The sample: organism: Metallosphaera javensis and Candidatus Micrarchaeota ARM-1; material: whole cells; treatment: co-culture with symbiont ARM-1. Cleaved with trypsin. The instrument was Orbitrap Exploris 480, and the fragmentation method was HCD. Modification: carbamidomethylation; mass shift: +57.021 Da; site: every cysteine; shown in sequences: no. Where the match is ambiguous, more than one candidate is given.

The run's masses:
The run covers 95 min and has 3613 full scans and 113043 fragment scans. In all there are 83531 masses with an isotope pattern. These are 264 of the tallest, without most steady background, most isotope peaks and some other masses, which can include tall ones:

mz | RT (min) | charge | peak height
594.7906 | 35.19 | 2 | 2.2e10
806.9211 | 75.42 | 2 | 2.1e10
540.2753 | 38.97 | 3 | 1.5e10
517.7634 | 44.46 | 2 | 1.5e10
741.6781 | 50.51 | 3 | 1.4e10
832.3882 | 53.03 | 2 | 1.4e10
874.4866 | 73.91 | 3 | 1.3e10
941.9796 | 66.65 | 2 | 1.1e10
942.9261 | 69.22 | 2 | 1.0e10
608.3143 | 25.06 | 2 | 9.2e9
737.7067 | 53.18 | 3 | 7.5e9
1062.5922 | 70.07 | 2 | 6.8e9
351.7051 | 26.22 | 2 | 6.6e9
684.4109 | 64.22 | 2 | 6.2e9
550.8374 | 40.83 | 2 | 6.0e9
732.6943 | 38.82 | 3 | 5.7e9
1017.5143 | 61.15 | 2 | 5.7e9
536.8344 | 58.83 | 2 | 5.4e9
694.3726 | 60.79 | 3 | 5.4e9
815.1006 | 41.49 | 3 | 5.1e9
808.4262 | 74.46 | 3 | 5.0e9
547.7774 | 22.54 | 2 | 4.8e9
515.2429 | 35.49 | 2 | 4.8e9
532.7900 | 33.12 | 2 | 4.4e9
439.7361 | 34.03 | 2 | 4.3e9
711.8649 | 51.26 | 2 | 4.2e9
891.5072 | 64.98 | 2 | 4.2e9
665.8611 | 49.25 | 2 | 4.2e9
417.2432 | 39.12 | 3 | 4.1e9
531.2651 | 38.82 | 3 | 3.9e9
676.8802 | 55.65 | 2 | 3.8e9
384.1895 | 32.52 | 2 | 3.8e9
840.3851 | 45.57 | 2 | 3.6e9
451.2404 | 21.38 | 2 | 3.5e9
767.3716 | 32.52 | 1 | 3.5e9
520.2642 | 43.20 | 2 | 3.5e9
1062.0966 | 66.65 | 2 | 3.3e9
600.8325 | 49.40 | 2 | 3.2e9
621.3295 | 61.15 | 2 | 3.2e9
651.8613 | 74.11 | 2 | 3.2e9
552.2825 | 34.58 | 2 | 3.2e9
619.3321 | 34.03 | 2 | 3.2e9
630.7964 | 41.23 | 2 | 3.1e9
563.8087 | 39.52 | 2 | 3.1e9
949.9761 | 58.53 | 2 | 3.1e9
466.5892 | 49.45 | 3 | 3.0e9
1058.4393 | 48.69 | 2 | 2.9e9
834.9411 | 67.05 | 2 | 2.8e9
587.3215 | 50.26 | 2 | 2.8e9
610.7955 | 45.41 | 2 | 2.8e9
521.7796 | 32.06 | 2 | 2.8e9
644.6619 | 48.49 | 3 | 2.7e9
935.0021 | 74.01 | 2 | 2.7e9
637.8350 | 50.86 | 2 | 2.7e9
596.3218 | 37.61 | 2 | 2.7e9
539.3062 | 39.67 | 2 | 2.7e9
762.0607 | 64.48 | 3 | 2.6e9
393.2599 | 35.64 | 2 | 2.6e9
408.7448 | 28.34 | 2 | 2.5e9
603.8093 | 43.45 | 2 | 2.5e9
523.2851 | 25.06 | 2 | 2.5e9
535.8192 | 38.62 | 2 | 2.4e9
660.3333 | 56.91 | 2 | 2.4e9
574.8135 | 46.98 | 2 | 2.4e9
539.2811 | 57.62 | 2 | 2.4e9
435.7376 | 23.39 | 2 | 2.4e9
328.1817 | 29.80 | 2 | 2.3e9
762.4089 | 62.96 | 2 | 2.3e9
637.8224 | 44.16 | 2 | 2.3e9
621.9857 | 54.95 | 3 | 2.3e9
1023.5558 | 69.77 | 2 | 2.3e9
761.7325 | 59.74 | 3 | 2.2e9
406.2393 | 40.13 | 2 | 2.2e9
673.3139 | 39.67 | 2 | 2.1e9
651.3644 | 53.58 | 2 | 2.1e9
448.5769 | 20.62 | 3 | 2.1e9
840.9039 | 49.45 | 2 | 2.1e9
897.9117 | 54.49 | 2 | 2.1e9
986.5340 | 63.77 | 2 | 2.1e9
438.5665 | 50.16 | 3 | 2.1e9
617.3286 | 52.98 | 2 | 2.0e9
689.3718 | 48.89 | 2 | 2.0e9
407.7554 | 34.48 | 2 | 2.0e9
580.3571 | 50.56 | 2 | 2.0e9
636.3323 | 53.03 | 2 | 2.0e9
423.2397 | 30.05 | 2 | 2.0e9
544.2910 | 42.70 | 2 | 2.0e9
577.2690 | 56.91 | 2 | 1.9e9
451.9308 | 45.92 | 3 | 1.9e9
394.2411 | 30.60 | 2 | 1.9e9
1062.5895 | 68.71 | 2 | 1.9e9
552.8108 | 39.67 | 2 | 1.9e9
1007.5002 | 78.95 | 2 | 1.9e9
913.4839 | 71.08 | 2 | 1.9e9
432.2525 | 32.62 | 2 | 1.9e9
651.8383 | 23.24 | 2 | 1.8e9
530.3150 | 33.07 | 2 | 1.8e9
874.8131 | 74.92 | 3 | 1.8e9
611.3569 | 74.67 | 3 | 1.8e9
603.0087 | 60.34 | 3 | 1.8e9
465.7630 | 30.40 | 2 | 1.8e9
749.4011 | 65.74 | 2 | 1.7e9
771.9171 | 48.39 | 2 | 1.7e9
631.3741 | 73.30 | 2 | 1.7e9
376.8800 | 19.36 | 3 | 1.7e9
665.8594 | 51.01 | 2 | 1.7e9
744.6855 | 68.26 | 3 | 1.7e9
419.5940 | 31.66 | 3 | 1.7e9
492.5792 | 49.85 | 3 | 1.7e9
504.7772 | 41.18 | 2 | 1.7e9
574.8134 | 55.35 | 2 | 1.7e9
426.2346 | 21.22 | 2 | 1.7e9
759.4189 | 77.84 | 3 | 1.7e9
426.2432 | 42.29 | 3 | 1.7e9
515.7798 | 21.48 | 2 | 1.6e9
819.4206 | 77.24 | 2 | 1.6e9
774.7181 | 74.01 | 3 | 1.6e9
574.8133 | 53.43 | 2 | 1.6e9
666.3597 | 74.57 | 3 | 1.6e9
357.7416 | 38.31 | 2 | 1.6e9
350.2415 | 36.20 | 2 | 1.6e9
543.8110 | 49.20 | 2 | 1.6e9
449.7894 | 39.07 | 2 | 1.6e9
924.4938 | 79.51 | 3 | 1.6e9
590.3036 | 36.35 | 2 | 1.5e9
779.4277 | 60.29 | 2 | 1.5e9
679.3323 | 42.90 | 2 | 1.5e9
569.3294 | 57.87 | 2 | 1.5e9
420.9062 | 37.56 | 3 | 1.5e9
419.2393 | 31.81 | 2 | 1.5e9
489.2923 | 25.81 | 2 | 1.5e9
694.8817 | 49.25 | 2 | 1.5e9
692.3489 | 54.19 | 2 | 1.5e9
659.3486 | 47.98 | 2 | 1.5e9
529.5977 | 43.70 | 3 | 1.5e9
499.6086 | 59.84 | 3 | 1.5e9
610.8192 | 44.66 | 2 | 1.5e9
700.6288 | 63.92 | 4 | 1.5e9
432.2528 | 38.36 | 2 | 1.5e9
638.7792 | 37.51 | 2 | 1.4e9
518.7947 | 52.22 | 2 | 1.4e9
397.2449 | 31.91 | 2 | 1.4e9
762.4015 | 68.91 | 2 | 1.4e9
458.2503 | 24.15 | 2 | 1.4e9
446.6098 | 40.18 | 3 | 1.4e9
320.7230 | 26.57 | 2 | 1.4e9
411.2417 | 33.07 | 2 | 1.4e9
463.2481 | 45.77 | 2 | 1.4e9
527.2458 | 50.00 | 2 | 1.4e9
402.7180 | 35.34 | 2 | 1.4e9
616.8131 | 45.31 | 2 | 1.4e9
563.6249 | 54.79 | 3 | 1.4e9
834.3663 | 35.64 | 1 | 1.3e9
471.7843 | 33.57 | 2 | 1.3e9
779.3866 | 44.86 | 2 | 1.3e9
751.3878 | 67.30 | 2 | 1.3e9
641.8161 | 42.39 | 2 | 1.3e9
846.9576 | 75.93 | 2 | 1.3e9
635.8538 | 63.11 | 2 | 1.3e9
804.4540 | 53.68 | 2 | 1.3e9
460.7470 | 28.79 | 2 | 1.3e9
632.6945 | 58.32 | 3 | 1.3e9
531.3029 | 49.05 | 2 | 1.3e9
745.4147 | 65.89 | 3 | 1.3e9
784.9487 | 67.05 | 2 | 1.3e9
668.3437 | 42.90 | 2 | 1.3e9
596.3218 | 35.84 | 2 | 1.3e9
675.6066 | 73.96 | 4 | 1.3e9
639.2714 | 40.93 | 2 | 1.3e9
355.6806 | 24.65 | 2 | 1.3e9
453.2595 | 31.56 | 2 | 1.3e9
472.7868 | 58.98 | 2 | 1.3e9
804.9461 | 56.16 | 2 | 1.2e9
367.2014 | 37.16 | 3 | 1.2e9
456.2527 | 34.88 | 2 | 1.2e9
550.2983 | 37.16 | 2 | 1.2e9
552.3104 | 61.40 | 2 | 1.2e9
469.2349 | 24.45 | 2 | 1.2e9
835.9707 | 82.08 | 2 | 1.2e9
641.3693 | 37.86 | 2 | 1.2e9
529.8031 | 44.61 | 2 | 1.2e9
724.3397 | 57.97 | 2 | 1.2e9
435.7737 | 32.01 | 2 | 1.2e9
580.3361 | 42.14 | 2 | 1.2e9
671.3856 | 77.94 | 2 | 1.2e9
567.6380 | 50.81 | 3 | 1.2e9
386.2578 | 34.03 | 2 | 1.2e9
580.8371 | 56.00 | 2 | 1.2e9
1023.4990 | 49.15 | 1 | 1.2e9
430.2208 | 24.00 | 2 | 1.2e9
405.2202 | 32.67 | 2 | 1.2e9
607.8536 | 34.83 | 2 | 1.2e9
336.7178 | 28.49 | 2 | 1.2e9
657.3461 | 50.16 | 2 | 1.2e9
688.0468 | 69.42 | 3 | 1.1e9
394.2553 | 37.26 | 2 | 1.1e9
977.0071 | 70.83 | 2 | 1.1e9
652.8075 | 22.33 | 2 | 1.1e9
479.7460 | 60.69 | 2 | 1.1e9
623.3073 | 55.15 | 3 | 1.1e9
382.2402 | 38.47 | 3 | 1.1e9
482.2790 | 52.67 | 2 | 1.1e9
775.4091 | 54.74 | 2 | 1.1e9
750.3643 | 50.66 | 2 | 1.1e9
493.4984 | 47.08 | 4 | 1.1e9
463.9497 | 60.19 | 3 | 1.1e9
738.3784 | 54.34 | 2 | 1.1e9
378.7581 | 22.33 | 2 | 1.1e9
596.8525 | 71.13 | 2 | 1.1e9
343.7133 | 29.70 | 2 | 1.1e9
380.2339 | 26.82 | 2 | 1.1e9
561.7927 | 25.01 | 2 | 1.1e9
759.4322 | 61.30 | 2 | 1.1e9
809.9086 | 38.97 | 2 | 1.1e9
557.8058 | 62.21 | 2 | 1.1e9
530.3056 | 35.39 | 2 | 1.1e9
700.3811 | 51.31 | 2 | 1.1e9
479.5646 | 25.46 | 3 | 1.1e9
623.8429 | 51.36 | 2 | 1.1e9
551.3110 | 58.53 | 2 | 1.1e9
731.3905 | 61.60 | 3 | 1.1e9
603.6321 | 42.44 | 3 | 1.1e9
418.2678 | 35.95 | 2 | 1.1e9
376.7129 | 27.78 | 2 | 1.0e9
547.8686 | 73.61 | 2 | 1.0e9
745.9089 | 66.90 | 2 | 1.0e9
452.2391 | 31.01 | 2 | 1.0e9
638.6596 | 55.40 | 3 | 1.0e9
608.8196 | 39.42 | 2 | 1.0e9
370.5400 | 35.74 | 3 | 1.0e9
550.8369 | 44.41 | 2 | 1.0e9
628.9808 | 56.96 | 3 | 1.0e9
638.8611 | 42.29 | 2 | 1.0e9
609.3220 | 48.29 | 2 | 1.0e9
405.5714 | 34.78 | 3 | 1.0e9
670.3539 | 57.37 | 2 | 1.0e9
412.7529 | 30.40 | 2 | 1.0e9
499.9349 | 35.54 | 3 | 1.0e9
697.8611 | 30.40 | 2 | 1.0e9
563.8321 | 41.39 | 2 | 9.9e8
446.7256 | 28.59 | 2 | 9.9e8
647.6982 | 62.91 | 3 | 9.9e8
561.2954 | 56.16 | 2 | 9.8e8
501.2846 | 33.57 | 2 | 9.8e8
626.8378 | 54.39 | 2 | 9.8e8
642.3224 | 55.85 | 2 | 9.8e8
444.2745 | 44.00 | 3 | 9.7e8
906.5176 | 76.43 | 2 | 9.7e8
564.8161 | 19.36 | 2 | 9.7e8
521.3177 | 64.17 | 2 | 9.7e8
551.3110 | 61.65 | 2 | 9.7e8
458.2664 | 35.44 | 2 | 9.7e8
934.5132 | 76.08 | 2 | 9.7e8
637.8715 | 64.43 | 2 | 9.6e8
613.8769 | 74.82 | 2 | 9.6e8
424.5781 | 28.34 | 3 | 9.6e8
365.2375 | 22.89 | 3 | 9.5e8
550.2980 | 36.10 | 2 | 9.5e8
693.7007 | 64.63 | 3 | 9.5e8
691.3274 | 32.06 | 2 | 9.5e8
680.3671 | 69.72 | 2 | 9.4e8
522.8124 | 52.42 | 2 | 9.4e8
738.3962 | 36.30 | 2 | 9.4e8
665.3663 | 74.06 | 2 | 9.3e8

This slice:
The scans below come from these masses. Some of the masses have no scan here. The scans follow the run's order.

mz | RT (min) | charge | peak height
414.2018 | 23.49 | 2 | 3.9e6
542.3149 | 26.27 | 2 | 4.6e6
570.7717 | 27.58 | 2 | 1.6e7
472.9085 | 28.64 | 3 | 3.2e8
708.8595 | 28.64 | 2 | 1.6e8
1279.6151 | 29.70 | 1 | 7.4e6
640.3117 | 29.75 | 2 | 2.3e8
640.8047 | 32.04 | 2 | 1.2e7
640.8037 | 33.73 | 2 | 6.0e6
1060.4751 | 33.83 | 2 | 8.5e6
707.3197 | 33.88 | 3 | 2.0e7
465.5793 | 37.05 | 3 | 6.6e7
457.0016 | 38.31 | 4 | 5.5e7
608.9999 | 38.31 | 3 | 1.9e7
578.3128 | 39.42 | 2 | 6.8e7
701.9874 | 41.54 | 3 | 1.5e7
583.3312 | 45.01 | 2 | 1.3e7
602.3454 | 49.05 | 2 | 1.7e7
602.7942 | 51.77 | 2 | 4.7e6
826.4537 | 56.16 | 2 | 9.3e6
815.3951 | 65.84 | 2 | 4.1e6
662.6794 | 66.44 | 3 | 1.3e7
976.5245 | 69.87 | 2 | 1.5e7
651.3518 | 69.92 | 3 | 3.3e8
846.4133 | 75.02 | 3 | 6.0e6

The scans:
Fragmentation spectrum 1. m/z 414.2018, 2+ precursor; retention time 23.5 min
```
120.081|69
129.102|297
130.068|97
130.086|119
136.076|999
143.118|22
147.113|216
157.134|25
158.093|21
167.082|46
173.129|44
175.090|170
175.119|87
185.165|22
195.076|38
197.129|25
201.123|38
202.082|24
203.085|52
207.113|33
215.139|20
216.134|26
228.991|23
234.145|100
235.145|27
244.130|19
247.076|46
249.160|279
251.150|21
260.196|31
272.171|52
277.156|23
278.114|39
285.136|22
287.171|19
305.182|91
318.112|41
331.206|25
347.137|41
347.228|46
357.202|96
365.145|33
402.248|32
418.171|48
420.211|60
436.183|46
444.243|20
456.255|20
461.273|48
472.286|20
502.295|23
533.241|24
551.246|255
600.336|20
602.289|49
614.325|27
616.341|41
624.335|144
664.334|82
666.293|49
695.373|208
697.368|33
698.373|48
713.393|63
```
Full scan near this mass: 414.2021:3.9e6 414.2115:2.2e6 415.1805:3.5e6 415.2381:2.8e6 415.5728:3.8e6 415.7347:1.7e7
Putative peptide: YIMDASK [99%]
Peak labels:
imm(Y): 136.076
y1-H2O: 129.102
a2: 249.160
y5: 551.246
y1: 147.113
y1-NH3: 130.086
y2: 234.145
y3: 305.182
y6: 664.334
y4: 420.211
int(MD): 247.076
int(MDA): 318.112
y2-H2O: 216.134
y5-H2O: 533.241
b2: 277.156
y3-H2O: 287.171

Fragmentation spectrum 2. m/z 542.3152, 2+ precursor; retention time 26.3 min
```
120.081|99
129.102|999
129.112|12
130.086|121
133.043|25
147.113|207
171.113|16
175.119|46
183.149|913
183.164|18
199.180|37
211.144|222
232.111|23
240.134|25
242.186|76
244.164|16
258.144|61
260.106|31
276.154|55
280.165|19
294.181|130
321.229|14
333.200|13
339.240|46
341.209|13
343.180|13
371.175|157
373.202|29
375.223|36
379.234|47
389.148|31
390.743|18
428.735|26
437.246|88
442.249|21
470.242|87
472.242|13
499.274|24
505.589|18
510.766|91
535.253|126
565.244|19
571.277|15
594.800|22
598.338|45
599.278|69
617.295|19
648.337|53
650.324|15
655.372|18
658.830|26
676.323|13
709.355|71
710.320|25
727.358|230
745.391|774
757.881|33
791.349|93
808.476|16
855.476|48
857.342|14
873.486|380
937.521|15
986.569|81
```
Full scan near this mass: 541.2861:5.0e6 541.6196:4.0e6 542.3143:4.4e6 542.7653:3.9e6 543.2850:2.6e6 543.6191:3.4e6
Putative peptide: PIKPLCVEK [99%]
Peak labels:
y1-H2O: 129.102
a2: 183.149
y6: 745.391
y7: 873.486
b2: 211.144
y1: 147.113
int(PLC): 371.175
y4: 535.253
y1-NH3: 130.086
y7^2: 437.246
int(PLCV): 470.242
y8: 986.569
int(IK): 242.186
y2-H2O: 258.144
y2: 276.154
y5: 648.337
y7-H2O: 855.476
b3: 339.240
y3: 375.223
int(CVE): 389.148
int(CV): 260.106
y6^2: 373.202
y7-NH3^2: 428.735
imm(C(cam)): 133.043
int(CV-CO): 232.111
b7: 808.476
b8: 937.521
b3-H2O: 321.229

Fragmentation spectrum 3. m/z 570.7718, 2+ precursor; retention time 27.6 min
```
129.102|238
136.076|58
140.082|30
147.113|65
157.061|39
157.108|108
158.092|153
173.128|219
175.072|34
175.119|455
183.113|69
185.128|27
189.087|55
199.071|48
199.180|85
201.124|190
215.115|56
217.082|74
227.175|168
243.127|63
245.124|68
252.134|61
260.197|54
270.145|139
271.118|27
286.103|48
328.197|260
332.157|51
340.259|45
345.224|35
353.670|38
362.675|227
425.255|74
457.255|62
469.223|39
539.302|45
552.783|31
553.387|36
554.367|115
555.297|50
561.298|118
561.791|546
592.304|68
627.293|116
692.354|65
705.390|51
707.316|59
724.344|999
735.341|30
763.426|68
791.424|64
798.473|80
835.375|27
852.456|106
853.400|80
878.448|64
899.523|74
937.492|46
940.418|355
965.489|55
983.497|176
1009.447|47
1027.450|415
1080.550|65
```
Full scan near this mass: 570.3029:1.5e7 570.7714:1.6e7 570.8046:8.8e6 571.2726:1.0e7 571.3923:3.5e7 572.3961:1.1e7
Putative peptide: ISSEPGTYMR [99%]
Peak labels:
y6: 724.344
y1: 175.119
y9: 1027.450
y8: 940.418
y6^2: 362.675
a2: 173.128
b2: 201.124
y1-NH3: 158.092
b3-H2O: 270.145
y5: 627.293
y1-H2O: 157.108
int(SE): 217.082
b2-H2O: 183.113
y6-NH3: 707.316
imm(Y): 136.076
int(SE-CO): 189.087
int(SE-H2O): 199.071
y9-H2O: 1009.447
int(SS-H2O): 157.061
y3: 469.223
y6-H2O^2: 353.670
int(SS): 175.072
b8: 835.375
Likely interfering peptide: RMFLGSVSSR (2+, m/z 570.30): y6 592.304, b6 692.354, y7 705.390, b7 791.424, y8 852.456, b9 965.489, y9 983.497

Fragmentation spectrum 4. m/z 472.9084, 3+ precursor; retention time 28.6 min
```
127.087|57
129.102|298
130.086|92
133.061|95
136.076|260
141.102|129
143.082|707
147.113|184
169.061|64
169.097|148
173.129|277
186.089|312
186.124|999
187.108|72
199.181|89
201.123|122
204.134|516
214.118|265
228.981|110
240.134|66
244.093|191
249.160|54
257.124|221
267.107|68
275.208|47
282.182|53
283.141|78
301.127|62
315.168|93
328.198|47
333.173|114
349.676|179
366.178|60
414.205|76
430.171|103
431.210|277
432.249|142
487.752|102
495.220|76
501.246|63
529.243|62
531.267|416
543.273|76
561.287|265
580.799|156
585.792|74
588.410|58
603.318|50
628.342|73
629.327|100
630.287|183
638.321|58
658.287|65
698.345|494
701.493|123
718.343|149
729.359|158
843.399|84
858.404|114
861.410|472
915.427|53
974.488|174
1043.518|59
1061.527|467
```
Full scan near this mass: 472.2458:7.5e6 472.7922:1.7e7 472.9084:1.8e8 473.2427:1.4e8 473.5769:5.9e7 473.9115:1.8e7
Putative peptide: AANVSLYHEVEGK [99%]
Peak labels:
y2-H2O: 186.124
b2: 143.082
y2: 204.134
y6: 698.345
y7: 861.410
y9: 1061.527
y9^2: 531.267
int(AN): 186.089
y1-H2O: 129.102
int(SL-CO): 173.129
y7^2: 431.210
int(NV): 214.118
y5: 561.287
imm(Y): 136.076
b3: 257.124
y1: 147.113
y6^2: 349.676
y8: 974.488
y10^2: 580.799
y4: 432.249
int(SL): 201.123
y3: 333.173
int(YHE): 430.171
y8^2: 487.752
y3-H2O: 315.168
y1-NH3: 130.086
y7-H2O: 843.399
int(HEVE): 495.220
y5-H2O: 543.273
y2-NH3: 187.108
int(HE): 267.107
int(SLYH): 501.246
int(YH): 301.127
int(YHEV): 529.243
int(HEV): 366.178
y9-H2O: 1043.518

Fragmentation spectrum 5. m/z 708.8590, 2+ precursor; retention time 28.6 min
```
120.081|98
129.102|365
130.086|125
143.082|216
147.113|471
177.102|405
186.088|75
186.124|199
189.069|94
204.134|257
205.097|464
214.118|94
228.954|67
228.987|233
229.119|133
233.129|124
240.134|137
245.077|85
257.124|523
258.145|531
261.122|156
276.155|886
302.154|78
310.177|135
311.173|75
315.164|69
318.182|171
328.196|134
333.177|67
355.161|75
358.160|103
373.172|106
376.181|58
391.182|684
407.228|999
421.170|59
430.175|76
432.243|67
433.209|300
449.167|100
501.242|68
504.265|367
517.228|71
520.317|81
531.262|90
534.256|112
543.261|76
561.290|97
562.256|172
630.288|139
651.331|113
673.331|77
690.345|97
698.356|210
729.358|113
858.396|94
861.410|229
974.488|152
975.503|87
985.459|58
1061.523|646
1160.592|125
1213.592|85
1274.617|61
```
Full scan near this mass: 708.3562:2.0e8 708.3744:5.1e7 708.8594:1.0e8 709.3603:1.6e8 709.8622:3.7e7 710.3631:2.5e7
The same neutral mass as scan 4, at another charge and at about the same time. Recurring here: scan 4's y3, y4, y5, y6, y7, y8, y9 and y9^2.
Putative peptide: AANVSLYHEVEGK [99%]
Peak labels:
y9: 1061.523
b3: 257.124
y1: 147.113
y1-H2O: 129.102
y2: 204.134
y7: 861.410
b2: 143.082
y6: 698.356
y2-H2O: 186.124
y8: 974.488
y10: 1160.592
y1-NH3: 130.086
b10-NH3^2: 534.256
int(EVE): 358.160
y5: 561.290
y9^2: 531.262
b11: 1213.592
y12^2: 673.331
int(YHE): 430.175
y3-H2O: 315.164
int(SLYH): 501.242
y3: 333.177
y4: 432.243
y11: 1274.617
b9: 985.459

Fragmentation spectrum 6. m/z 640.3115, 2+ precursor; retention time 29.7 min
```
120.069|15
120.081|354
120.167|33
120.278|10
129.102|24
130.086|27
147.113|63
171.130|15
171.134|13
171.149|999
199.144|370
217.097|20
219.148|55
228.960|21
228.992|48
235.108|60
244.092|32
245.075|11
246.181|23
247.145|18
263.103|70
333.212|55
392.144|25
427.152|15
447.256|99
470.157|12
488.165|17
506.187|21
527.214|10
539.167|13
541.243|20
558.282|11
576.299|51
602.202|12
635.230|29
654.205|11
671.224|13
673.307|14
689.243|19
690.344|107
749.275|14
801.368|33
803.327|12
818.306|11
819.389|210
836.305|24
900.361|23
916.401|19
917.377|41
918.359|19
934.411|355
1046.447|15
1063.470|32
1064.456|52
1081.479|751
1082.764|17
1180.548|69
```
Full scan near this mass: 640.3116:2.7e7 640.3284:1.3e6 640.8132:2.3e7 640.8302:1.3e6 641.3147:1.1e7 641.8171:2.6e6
Putative peptide: VVFDENENSVK [99%]
Peak labels:
a2: 171.149
y9: 1081.479
b2: 199.144
y8: 934.411
imm(F): 120.081
y7: 819.389
y6: 690.344
y4: 447.256
int(FD): 263.103
y10: 1180.548
y1: 147.113
int(FD-CO): 235.108
y3: 333.212
int(VF-CO): 219.148
y9-NH3: 1064.456
y5: 576.299
y8-NH3: 917.377
y7-H2O: 801.368
y9-H2O: 1063.470
int(EN): 244.092
y1-NH3: 130.086
int(FDE): 392.144
y1-H2O: 129.102
y2: 246.181
int(FDEN): 506.187
y9^2: 541.243
y8-H2O: 916.401
int(VF): 247.145
int(DENE): 488.165
int(DE): 245.075

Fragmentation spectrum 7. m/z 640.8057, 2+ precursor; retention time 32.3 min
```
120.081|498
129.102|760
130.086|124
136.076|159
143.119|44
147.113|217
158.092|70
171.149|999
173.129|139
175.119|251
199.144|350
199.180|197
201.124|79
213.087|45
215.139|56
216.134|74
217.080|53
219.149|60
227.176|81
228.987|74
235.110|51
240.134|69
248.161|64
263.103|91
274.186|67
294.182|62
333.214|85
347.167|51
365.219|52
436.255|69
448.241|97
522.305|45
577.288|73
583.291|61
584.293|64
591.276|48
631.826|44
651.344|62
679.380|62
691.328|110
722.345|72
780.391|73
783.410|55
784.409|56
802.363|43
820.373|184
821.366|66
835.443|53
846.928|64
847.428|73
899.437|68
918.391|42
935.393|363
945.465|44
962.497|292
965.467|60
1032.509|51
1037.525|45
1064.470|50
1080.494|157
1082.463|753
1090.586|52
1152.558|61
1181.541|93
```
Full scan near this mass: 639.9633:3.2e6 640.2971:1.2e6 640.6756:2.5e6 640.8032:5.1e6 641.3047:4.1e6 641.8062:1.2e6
Relative to scan 6, the neutral mass is about 0.99 Da heavier. Recurring here: scan 6's b2, y1 and y3. Moved by the same mass: scan 6's y4 to 448.241, y5 to 577.288, y6 to 691.328, y7 to 820.373, y8 to 935.393.
Putative peptide: VVFDENEN[Deamidated]SVK [98%]
Peak labels:
a2: 171.149
y1-H2O: 129.102
y9: 1082.463
imm(F): 120.081
y8: 935.393
b2: 199.144
y1: 147.113
y7: 820.373
y1-NH3: 130.086
y6: 691.328
y4: 448.241
y10: 1181.541
int(FD): 263.103
y3: 333.214
y5: 577.288
int(FD-CO): 235.110
y9-H2O: 1064.470
y10^2: 591.276
y7-H2O: 802.363

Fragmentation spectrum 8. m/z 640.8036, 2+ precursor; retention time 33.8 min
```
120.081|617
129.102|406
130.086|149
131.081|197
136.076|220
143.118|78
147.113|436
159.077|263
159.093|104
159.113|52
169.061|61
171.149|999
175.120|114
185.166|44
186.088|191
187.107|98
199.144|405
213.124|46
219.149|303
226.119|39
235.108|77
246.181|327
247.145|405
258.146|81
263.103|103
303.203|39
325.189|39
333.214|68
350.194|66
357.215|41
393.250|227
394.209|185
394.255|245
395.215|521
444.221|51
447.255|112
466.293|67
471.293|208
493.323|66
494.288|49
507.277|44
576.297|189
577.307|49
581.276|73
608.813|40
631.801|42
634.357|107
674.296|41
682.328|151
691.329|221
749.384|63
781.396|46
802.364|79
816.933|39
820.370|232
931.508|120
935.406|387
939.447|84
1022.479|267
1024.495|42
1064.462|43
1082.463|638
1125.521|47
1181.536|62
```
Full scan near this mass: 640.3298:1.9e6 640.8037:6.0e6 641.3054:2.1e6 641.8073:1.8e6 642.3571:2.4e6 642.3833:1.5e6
Same precursor as scan 7. A modification may sit on another residue here, which would move the fragments between the two sites. Shared peaks include that scan's b2, y1, y3, y6, y7, y8, y9 and y10.
Putative peptide: VVFDEN[Deamidated]ENSVK [98%]
Peak labels:
a2: 171.149
y9: 1082.463
imm(F): 120.081
y1: 147.113
y1-H2O: 129.102
int(VF): 247.145
b2: 199.144
y8: 935.406
y2: 246.181
int(VF-CO): 219.149
y7: 820.370
y6: 691.329
y5: 576.297
y1-NH3: 130.086
y4: 447.255
int(FD): 263.103
int(SV): 187.107
y7-H2O: 802.364
int(FD-CO): 235.108
y3: 333.214
y10: 1181.536
int(SV-CO): 159.113
y9-H2O: 1064.462
prec-H2O^2: 631.801
y6-NH3: 674.296

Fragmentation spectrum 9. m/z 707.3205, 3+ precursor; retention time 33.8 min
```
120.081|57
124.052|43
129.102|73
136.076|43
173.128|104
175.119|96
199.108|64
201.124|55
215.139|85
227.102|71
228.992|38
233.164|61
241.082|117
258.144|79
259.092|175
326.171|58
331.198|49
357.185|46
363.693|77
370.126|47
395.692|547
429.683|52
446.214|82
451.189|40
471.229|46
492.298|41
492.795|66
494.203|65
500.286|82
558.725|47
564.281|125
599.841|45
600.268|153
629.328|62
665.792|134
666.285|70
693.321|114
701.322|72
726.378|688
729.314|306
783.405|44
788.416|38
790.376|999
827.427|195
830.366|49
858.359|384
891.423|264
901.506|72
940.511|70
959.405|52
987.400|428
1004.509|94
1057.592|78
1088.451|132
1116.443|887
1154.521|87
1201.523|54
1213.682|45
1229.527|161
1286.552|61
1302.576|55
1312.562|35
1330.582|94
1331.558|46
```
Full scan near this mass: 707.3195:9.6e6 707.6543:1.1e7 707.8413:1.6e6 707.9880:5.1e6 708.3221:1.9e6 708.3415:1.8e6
Putative peptide: RAENEEEEELTPELM[Oxidation]ER [99%]
Peak labels:
y6: 790.376
b9: 1116.443
y6-CH4SO: 726.378
y6^2: 395.692
b8: 987.400
b7: 858.359
b6: 729.314
y7: 891.423
y7-CH4SO: 827.427
int(EE): 259.092
b10: 1229.527
b5: 600.268
b11^2: 665.792
a9: 1088.451
y4: 564.281
int(EE-H2O): 241.082
y5: 693.321
y1: 175.119
b11: 1330.582
y8: 1004.509
int(LT): 215.139
y7^2: 446.214
y4-CH4SO: 500.286
y6-CH4SO^2: 363.693
prec-H2O^3: 701.322
int(PE): 227.102
y8-CH4SO: 940.511
b8^2: 494.203
int(TP): 199.108
y5-CH4SO: 629.328
a11: 1302.576
a8: 959.405
b7^2: 429.683
a7: 830.366
b9^2: 558.725
b4: 471.229
b3: 357.185
b11-H2O: 1312.562

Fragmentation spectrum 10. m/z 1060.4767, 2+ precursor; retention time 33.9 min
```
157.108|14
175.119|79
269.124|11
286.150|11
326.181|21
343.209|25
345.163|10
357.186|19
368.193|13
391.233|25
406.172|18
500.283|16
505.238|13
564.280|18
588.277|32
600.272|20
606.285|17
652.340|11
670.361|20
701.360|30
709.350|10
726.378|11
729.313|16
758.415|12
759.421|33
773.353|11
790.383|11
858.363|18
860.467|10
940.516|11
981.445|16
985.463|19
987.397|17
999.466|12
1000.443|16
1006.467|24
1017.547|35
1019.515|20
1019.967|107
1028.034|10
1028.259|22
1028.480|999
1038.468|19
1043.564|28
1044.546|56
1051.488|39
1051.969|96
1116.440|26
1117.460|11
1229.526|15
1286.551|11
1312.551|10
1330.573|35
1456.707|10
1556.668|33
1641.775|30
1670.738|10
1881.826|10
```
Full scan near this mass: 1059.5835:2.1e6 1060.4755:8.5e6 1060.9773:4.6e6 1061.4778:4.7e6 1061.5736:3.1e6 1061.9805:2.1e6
The same neutral mass as scan 9, at another charge and at about the same time. Shared peaks include scan 9's b7, b8, b9, b10, b11, y1, y4 and y6.
Putative peptide: RAENEEEEELTPELM[Oxidation]ER [99%]
Peak labels:
prec-CH4SO^2: 1028.480
prec-NH3^2: 1051.969
y1: 175.119
b11: 1330.573
b13: 1556.668
b9: 1116.440
b5: 600.272
b3: 357.186
b7: 858.363
y4: 564.280
b8: 987.397
y4-CH4SO: 500.283
b6: 729.313
b10: 1229.526
y1-H2O: 157.108
y6: 790.383
y6-NH3: 773.353
y6-CH4SO: 726.378
y2-H2O: 286.150
b16-CH4SO: 1881.826
b11-H2O: 1312.551

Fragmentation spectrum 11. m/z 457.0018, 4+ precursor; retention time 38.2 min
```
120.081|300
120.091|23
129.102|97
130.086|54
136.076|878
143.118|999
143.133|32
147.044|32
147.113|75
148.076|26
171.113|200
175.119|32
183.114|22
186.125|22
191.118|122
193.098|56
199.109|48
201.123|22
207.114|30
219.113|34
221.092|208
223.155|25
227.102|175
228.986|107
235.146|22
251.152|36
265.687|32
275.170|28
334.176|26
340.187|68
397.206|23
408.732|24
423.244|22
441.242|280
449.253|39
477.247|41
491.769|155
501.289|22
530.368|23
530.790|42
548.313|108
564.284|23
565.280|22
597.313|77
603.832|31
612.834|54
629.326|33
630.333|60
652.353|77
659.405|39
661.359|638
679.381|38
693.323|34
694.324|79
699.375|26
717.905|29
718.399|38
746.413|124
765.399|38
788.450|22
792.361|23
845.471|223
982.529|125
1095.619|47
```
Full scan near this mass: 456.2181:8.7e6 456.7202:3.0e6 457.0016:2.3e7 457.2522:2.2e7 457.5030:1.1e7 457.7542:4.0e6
Putative peptide: AVYGLPELHAEELKGAK [99%]
Peak labels:
a2: 143.118
imm(Y): 136.076
y12^2: 661.359
y12^3: 441.242
y8: 845.471
int(YG): 221.092
b2: 171.113
int(PE): 227.102
y9^2: 491.769
y9: 982.529
y14^2: 746.413
y10^2: 548.313
y1-H2O: 129.102
y12-H2O^2: 652.353
y1: 147.113
int(LPE): 340.187
int(YG-CO): 193.098
y11^2: 612.834
y1-NH3: 130.086
int(PE-CO): 199.109
y10: 1095.619
int(PELH): 477.247
int(LH): 251.152
y11-H2O^2: 603.832
y13^2: 717.905
y3: 275.170
b3: 334.176
int(LH-CO): 223.155
int(GLPE): 397.206
y2-NH3: 201.123
int(KG): 186.125
y8^2: 423.244

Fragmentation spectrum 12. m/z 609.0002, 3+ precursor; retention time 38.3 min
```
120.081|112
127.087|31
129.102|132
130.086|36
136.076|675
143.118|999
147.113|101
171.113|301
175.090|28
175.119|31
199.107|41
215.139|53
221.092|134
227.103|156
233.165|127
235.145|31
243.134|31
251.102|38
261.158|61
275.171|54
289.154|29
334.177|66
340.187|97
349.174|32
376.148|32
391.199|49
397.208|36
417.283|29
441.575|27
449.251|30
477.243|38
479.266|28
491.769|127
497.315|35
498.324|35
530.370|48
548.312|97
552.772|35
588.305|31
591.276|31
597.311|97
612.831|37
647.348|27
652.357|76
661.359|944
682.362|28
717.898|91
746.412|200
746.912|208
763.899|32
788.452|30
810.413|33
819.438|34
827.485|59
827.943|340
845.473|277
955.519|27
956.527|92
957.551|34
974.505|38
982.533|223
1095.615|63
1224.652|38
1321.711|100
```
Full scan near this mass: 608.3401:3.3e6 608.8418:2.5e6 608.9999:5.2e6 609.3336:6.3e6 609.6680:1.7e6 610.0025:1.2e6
Same neutral mass as scan 11, at another charge and at about the same time. Recurring here: that scan's y9, y9^2, y10, y10^2, y11^2, y12^2, y13^2 and y14^2.
Putative peptide: AVYGLPELHAEELKGAK [99%]
Peak labels:
a2: 143.118
y12^2: 661.359
imm(Y): 136.076
y15^2: 827.943
b2: 171.113
y8: 845.473
y9: 982.533
y14^2+i: 746.912
y14^2: 746.412
int(PE): 227.103
int(YG): 221.092
y1-H2O: 129.102
y9^2: 491.769
y1: 147.113
y12: 1321.711
y10^2: 548.312
int(LPE): 340.187
y13^2: 717.898
y12-H2O^2: 652.357
b3: 334.177
y10: 1095.615
y3: 275.171
int(EL-CO): 215.139
b4: 391.199
int(PE-CO): 199.107
int(PELH): 477.243
y11: 1224.652
y11^2: 612.831
y1-NH3: 130.086
int(GLPE): 397.208
y15-NH3^2: 819.438
int(EL): 243.134

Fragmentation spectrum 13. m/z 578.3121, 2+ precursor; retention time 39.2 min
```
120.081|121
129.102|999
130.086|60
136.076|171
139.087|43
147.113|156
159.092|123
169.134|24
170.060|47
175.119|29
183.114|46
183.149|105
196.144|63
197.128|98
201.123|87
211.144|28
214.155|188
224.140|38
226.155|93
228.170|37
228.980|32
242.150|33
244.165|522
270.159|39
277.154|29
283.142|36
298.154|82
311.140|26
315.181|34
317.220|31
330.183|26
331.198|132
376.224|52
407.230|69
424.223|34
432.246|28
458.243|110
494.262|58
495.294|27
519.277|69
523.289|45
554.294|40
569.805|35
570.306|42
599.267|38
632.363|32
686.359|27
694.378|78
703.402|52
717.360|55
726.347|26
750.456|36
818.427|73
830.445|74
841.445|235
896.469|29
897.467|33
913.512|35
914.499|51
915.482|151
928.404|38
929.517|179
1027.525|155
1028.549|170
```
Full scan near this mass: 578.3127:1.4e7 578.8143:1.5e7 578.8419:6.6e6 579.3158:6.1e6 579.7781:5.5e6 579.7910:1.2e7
Putative peptide: KWFSIYSPK [99%]
Peak labels:
y1-H2O: 129.102
y2: 244.165
y7: 841.445
imm(Y): 136.076
y1: 147.113
y8: 1027.525
y3: 331.198
imm(W): 159.092
imm(F): 120.081
y2-H2O: 226.155
b2-NH3: 298.154
y6: 694.378
y1-NH3: 130.086
y4: 494.262
prec-NH3^2+i: 570.306
prec-NH3^2: 569.805
b2: 315.181

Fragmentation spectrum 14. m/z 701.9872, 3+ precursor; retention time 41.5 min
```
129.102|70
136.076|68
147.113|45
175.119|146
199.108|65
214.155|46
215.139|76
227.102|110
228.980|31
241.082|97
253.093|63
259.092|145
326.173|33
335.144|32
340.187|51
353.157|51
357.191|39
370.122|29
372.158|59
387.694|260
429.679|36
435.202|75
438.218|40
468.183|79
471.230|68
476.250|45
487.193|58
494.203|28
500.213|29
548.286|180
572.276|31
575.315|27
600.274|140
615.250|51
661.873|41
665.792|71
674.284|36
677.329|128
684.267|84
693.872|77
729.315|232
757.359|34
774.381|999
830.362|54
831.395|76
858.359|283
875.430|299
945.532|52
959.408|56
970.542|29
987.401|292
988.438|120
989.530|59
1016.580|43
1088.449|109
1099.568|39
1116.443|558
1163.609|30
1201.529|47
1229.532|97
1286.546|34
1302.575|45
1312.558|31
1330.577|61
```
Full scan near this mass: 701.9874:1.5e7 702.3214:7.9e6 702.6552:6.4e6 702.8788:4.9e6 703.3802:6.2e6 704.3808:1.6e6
Compared with scan 10, this peptide measures about 16.00 Da lighter. The peaks in common include that scan's b5, b6, b7, b8, b9, b10, b11 and y1. Moved by the same mass: that scan's y4 to 548.286, y6 to 774.381.
Putative peptide: RAENEEEEELTPELMER [99%]
Peak labels:
y6: 774.381
b9: 1116.443
y7: 875.430
b8: 987.401
b7: 858.359
y6^2: 387.694
b6: 729.315
y4: 548.286
y1: 175.119
int(EE): 259.092
b5: 600.274
y5: 677.329
int(PE): 227.102
a9: 1088.449
int(EE-H2O): 241.082
b10: 1229.532
int(LT): 215.139
y3: 435.202
b11^2: 665.792
b4: 471.230
int(TP): 199.108
b11: 1330.577
a8: 959.408
a7: 830.362
int(PEL): 340.187
a10: 1201.529
a11: 1302.575
y7^2: 438.218
b3: 357.191
b7^2: 429.679
y6-NH3: 757.359
a5: 572.276
b11-H2O: 1312.558
b8^2: 494.203

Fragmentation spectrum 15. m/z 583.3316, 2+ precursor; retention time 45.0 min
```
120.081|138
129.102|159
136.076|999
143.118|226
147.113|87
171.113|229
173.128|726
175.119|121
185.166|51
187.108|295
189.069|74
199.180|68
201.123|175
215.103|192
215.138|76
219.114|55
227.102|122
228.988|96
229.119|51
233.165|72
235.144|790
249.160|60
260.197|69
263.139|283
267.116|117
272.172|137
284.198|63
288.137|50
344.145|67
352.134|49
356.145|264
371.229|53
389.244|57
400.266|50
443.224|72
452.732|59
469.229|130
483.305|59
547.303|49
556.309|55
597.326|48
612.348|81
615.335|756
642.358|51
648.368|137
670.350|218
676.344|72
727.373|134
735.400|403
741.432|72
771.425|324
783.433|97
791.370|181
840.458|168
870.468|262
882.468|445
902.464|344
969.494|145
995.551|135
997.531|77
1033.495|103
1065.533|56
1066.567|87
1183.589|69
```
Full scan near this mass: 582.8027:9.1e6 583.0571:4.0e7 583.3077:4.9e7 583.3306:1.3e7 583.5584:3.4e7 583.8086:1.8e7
Putative peptide: VAIFSSATITR [99%]
Peak labels:
y8: 882.468
y7: 735.400
b2: 171.113
a2: 143.118
imm(F): 120.081
y6: 648.368
y9: 995.551
y1: 175.119
b3: 284.198

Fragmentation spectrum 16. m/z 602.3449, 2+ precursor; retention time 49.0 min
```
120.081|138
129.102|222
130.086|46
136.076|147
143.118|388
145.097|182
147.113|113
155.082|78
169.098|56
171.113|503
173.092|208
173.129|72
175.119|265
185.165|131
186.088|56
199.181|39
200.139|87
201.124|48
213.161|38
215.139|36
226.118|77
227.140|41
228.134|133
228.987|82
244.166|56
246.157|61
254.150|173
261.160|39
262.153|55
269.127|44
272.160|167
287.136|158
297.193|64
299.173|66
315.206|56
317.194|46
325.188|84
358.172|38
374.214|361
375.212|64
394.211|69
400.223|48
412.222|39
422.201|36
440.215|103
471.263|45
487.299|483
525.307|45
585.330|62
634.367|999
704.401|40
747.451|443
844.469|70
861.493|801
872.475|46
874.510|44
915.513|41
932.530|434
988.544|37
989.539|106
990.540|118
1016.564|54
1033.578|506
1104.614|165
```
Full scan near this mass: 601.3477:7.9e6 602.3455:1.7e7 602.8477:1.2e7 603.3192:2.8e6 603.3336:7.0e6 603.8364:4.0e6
Putative peptide: VATANLFLGAAR [99%]
Peak labels:
y6: 634.367
y8: 861.493
y10: 1033.578
b2: 171.113
y5: 487.299
y7: 747.451
y9: 932.530
a2: 143.118
y4: 374.214
y1: 175.119
int(AT): 173.092
int(AT-CO): 145.097
b3-H2O: 254.150
b3: 272.160
y11: 1104.614
int(TAN): 287.136
imm(F): 120.081
int(NL): 228.134
b5-NH3: 440.215
int(NL-CO): 200.139
b4-H2O: 325.188
int(AT-H2O): 155.082
y8-NH3: 844.469
int(ANL): 299.173
y2: 246.157
int(AN): 186.088
a3: 244.166
y3: 317.194
int(TAN-H2O): 269.127
y9-NH3: 915.513
int(LF): 261.160
int(ATAN): 358.172

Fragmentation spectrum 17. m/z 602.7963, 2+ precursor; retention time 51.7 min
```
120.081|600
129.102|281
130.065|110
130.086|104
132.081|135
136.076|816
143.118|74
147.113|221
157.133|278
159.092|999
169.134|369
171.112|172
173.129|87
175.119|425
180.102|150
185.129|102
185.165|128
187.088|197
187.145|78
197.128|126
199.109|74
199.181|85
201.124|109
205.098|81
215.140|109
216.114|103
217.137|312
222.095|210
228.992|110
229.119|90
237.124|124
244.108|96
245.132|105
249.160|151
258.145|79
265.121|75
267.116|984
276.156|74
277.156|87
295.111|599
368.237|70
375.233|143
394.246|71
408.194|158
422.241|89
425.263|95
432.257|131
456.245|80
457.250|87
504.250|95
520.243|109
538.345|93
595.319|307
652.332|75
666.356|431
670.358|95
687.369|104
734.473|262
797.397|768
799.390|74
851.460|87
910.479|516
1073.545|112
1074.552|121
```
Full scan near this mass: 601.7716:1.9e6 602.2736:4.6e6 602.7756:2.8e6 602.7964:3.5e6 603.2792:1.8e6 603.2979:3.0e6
Putative peptide: MYIMAYGSLR [99%]
Peak labels:
a2: 267.116
imm(Y): 136.076
y7: 797.397
b2: 295.111
y8: 910.479
y6: 666.356
y1: 175.119
int(IM-CO): 217.137
y5: 595.319
b3: 408.194
int(YI-CO): 249.160
y3: 375.233
y4: 432.257
y9+i: 1074.552
y9: 1073.545
int(SL): 201.124
int(IM): 245.132
int(SL-CO): 173.129
int(YI): 277.156
int(GSL): 258.145

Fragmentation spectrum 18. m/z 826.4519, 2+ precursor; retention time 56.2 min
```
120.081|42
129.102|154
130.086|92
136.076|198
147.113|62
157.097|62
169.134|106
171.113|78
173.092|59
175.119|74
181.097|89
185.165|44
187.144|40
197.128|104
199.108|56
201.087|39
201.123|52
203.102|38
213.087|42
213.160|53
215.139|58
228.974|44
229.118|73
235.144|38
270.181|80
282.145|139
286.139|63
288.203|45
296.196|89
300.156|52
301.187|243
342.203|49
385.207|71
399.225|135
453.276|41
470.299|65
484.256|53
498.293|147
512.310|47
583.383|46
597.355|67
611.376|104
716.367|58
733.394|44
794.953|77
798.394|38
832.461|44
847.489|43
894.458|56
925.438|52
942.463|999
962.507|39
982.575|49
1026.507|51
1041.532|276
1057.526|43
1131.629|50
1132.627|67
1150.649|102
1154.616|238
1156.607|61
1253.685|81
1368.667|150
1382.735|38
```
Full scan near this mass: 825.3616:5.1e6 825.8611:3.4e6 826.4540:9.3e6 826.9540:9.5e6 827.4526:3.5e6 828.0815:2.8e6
Putative peptide: LGVEVLVPENGQEIR [99%]
Peak labels:
y8: 942.463
y9: 1041.532
y10: 1154.616
int(GV-CO): 129.102
b5: 498.293
b4: 399.225
int(VP-CO): 169.134
int(VP): 197.128
b6: 611.376
y11: 1253.685
b3: 270.181
b2: 171.113
y1: 175.119
int(VE): 229.118
int(GVEV): 385.207
a5: 470.299
int(GVE): 286.139
int(GV): 157.097
y6: 716.367
int(VL): 213.160
int(VE-CO): 201.123
y8-NH3: 925.438
int(EVL): 342.203
a6: 583.383
y2: 288.203
int(VL-CO): 185.165
y12: 1382.735

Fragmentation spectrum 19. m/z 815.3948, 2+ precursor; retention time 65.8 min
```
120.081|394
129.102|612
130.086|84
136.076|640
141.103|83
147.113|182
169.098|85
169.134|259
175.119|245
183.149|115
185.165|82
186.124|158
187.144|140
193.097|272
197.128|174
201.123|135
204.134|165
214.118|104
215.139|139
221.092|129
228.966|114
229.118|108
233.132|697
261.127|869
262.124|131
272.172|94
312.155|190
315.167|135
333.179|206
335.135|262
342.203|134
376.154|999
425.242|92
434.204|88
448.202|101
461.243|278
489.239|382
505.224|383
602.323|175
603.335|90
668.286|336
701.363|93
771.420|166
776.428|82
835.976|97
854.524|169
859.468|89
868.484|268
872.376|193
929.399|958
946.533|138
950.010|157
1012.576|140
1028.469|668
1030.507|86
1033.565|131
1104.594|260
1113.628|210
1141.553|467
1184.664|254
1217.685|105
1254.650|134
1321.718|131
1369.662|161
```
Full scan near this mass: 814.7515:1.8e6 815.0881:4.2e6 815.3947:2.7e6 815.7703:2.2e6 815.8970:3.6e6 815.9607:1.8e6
Putative peptide: M[Oxidation]LDILVGGFYGDEGK [99%]
Peak labels:
b3: 376.154
y9: 929.399
b2: 261.127
a2: 233.132
y10: 1028.469
imm(Y): 136.076
y1-H2O: 129.102
y11: 1141.553
imm(F): 120.081
y5: 505.224
b4: 489.239
y6: 668.286
a4: 461.243
int(YG-CO): 193.097
y3: 333.179
y8: 872.376
b3-CH4SO: 312.155
y1: 147.113
b5: 602.323
b2-CH4SO: 197.128
y2: 204.134
y13: 1369.662
y2-H2O: 186.124
y3-H2O: 315.167
int(LD-CO): 201.123
y12: 1254.650
int(LDI): 342.203
int(YG): 221.092
int(LD): 229.118
int(VGG): 214.118
y4: 448.202
b4-CH4SO: 425.242
y1-NH3: 130.086

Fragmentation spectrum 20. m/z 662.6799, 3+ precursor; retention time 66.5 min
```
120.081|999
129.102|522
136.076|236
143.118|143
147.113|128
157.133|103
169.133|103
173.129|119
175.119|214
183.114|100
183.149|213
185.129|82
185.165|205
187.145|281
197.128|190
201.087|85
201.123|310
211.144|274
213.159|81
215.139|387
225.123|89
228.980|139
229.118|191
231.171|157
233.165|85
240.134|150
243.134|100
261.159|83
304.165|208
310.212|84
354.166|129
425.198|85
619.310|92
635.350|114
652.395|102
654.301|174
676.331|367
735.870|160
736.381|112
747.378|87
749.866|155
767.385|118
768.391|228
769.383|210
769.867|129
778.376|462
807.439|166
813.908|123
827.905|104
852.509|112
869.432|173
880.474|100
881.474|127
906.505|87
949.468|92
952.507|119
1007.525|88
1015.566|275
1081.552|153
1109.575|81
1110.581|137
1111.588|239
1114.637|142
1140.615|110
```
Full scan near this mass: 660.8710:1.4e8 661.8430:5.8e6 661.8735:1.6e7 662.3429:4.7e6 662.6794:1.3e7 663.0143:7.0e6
Putative peptide: KEEAM[Oxidation]K[Methyl]FLTENFGVTIV [55%]; KEE[Methyl]AM[Oxidation]KFLTENFGVTIV [20%]; KE[Methyl]EAM[Oxidation]KFLTENFGVTIV [5%]; K[Methyl]EEAM[Oxidation]KFLTENFGVTIV [5%]
Peak labels, assuming the first:
imm(F): 120.081
b13^2: 778.376
b11^2: 676.331
int(FGV): 304.165
b15-H2O^2: 869.432
y2: 231.171
b12^2: 749.866
b2-H2O: 240.134
b13-NH3^2: 769.867
b14^2: 827.905
b10^2: 619.310
b8: 1007.525
y2-H2O: 213.159

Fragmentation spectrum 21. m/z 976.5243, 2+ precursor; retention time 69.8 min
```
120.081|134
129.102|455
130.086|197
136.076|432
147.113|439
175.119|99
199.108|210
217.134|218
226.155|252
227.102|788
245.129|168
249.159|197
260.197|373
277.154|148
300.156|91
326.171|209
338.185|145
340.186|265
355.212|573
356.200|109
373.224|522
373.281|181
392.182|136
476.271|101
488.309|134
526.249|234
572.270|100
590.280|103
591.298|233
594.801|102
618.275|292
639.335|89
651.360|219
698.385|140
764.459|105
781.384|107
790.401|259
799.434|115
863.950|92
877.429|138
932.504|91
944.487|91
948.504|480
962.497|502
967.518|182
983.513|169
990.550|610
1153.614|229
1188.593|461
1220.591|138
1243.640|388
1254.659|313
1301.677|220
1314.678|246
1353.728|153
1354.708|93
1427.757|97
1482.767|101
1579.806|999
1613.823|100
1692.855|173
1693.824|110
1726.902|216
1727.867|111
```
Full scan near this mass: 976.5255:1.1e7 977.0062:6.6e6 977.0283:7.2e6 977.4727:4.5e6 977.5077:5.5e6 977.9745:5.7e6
Putative peptide: PEIGQIAPDVELVDTDLK [90%]
Peak labels:
b2: 227.102
y1-H2O: 129.102
y1: 147.113
y11: 1243.640
y2: 260.197
b3: 340.186
y12: 1314.678
y5: 591.298
a2: 199.108
y1-NH3: 130.086
prec-H2O^2: 967.518
y4: 476.271
y13: 1427.757
int(EIG): 300.156

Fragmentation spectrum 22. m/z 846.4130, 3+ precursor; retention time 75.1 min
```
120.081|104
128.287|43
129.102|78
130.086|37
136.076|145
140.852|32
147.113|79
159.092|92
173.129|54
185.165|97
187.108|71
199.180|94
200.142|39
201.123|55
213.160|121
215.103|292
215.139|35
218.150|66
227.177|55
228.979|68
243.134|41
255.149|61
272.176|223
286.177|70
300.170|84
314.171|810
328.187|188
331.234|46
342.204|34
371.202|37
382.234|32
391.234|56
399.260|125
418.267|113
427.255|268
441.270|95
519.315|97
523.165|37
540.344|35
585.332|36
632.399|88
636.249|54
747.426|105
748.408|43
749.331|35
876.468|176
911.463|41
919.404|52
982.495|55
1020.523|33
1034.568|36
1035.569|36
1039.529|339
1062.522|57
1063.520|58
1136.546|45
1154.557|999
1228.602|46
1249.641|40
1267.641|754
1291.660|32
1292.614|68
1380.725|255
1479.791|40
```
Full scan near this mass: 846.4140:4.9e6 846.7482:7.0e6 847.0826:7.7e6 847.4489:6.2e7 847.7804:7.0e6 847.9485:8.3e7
Putative peptide: WIIESLSDSTIYM[Oxidation]AYYTLSHK [70%]; WIIESLSDSTIYM[Oxidation]AYYTISHK [20%]
Peak labels, assuming the first:
a2: 272.176
imm(Y): 136.076
imm(W): 159.092
b2: 300.170
y1: 147.113
y1-H2O: 129.102
y10: 1292.614
y8: 982.495
y10-CH4SO: 1228.602
y6: 748.408
y7: 911.463
y3: 371.202
y1-NH3: 130.086
y5: 585.332

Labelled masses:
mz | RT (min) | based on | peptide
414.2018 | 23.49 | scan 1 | YIMDASK
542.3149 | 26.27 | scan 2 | PIKPLCVEK
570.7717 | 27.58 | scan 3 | ISSEPGTYMR
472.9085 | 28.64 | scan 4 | AANVSLYHEVEGK
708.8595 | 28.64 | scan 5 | AANVSLYHEVEGK
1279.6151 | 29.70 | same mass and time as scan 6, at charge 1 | VVFDENENSVK
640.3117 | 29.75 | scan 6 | VVFDENENSVK
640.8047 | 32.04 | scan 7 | VVFDENEN[Deamidated]SVK
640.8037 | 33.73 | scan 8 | VVFDEN[Deamidated]ENSVK
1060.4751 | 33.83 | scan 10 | RAENEEEEELTPELM[Oxidation]ER
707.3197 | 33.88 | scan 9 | RAENEEEEELTPELM[Oxidation]ER
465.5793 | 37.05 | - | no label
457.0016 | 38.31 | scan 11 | AVYGLPELHAEELKGAK
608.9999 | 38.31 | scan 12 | AVYGLPELHAEELKGAK
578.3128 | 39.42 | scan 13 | KWFSIYSPK
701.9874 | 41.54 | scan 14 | RAENEEEEELTPELMER
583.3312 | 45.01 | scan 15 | VAIFSSATITR
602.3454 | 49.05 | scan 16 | VATANLFLGAAR
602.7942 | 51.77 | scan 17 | MYIMAYGSLR
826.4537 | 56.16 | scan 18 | LGVEVLVPENGQEIR
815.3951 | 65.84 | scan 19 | M[Oxidation]LDILVGGFYGDEGK
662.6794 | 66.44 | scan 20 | KEEAM[Oxidation]K[Methyl]FLTENFGVTIV (site uncertain)
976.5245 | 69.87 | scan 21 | PEIGQIAPDVELVDTDLK
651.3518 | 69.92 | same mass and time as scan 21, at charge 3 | PEIGQIAPDVELVDTDLK
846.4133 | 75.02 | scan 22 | WIIESLSDSTIYM[Oxidation]AYYTLSHK (I or L uncertain)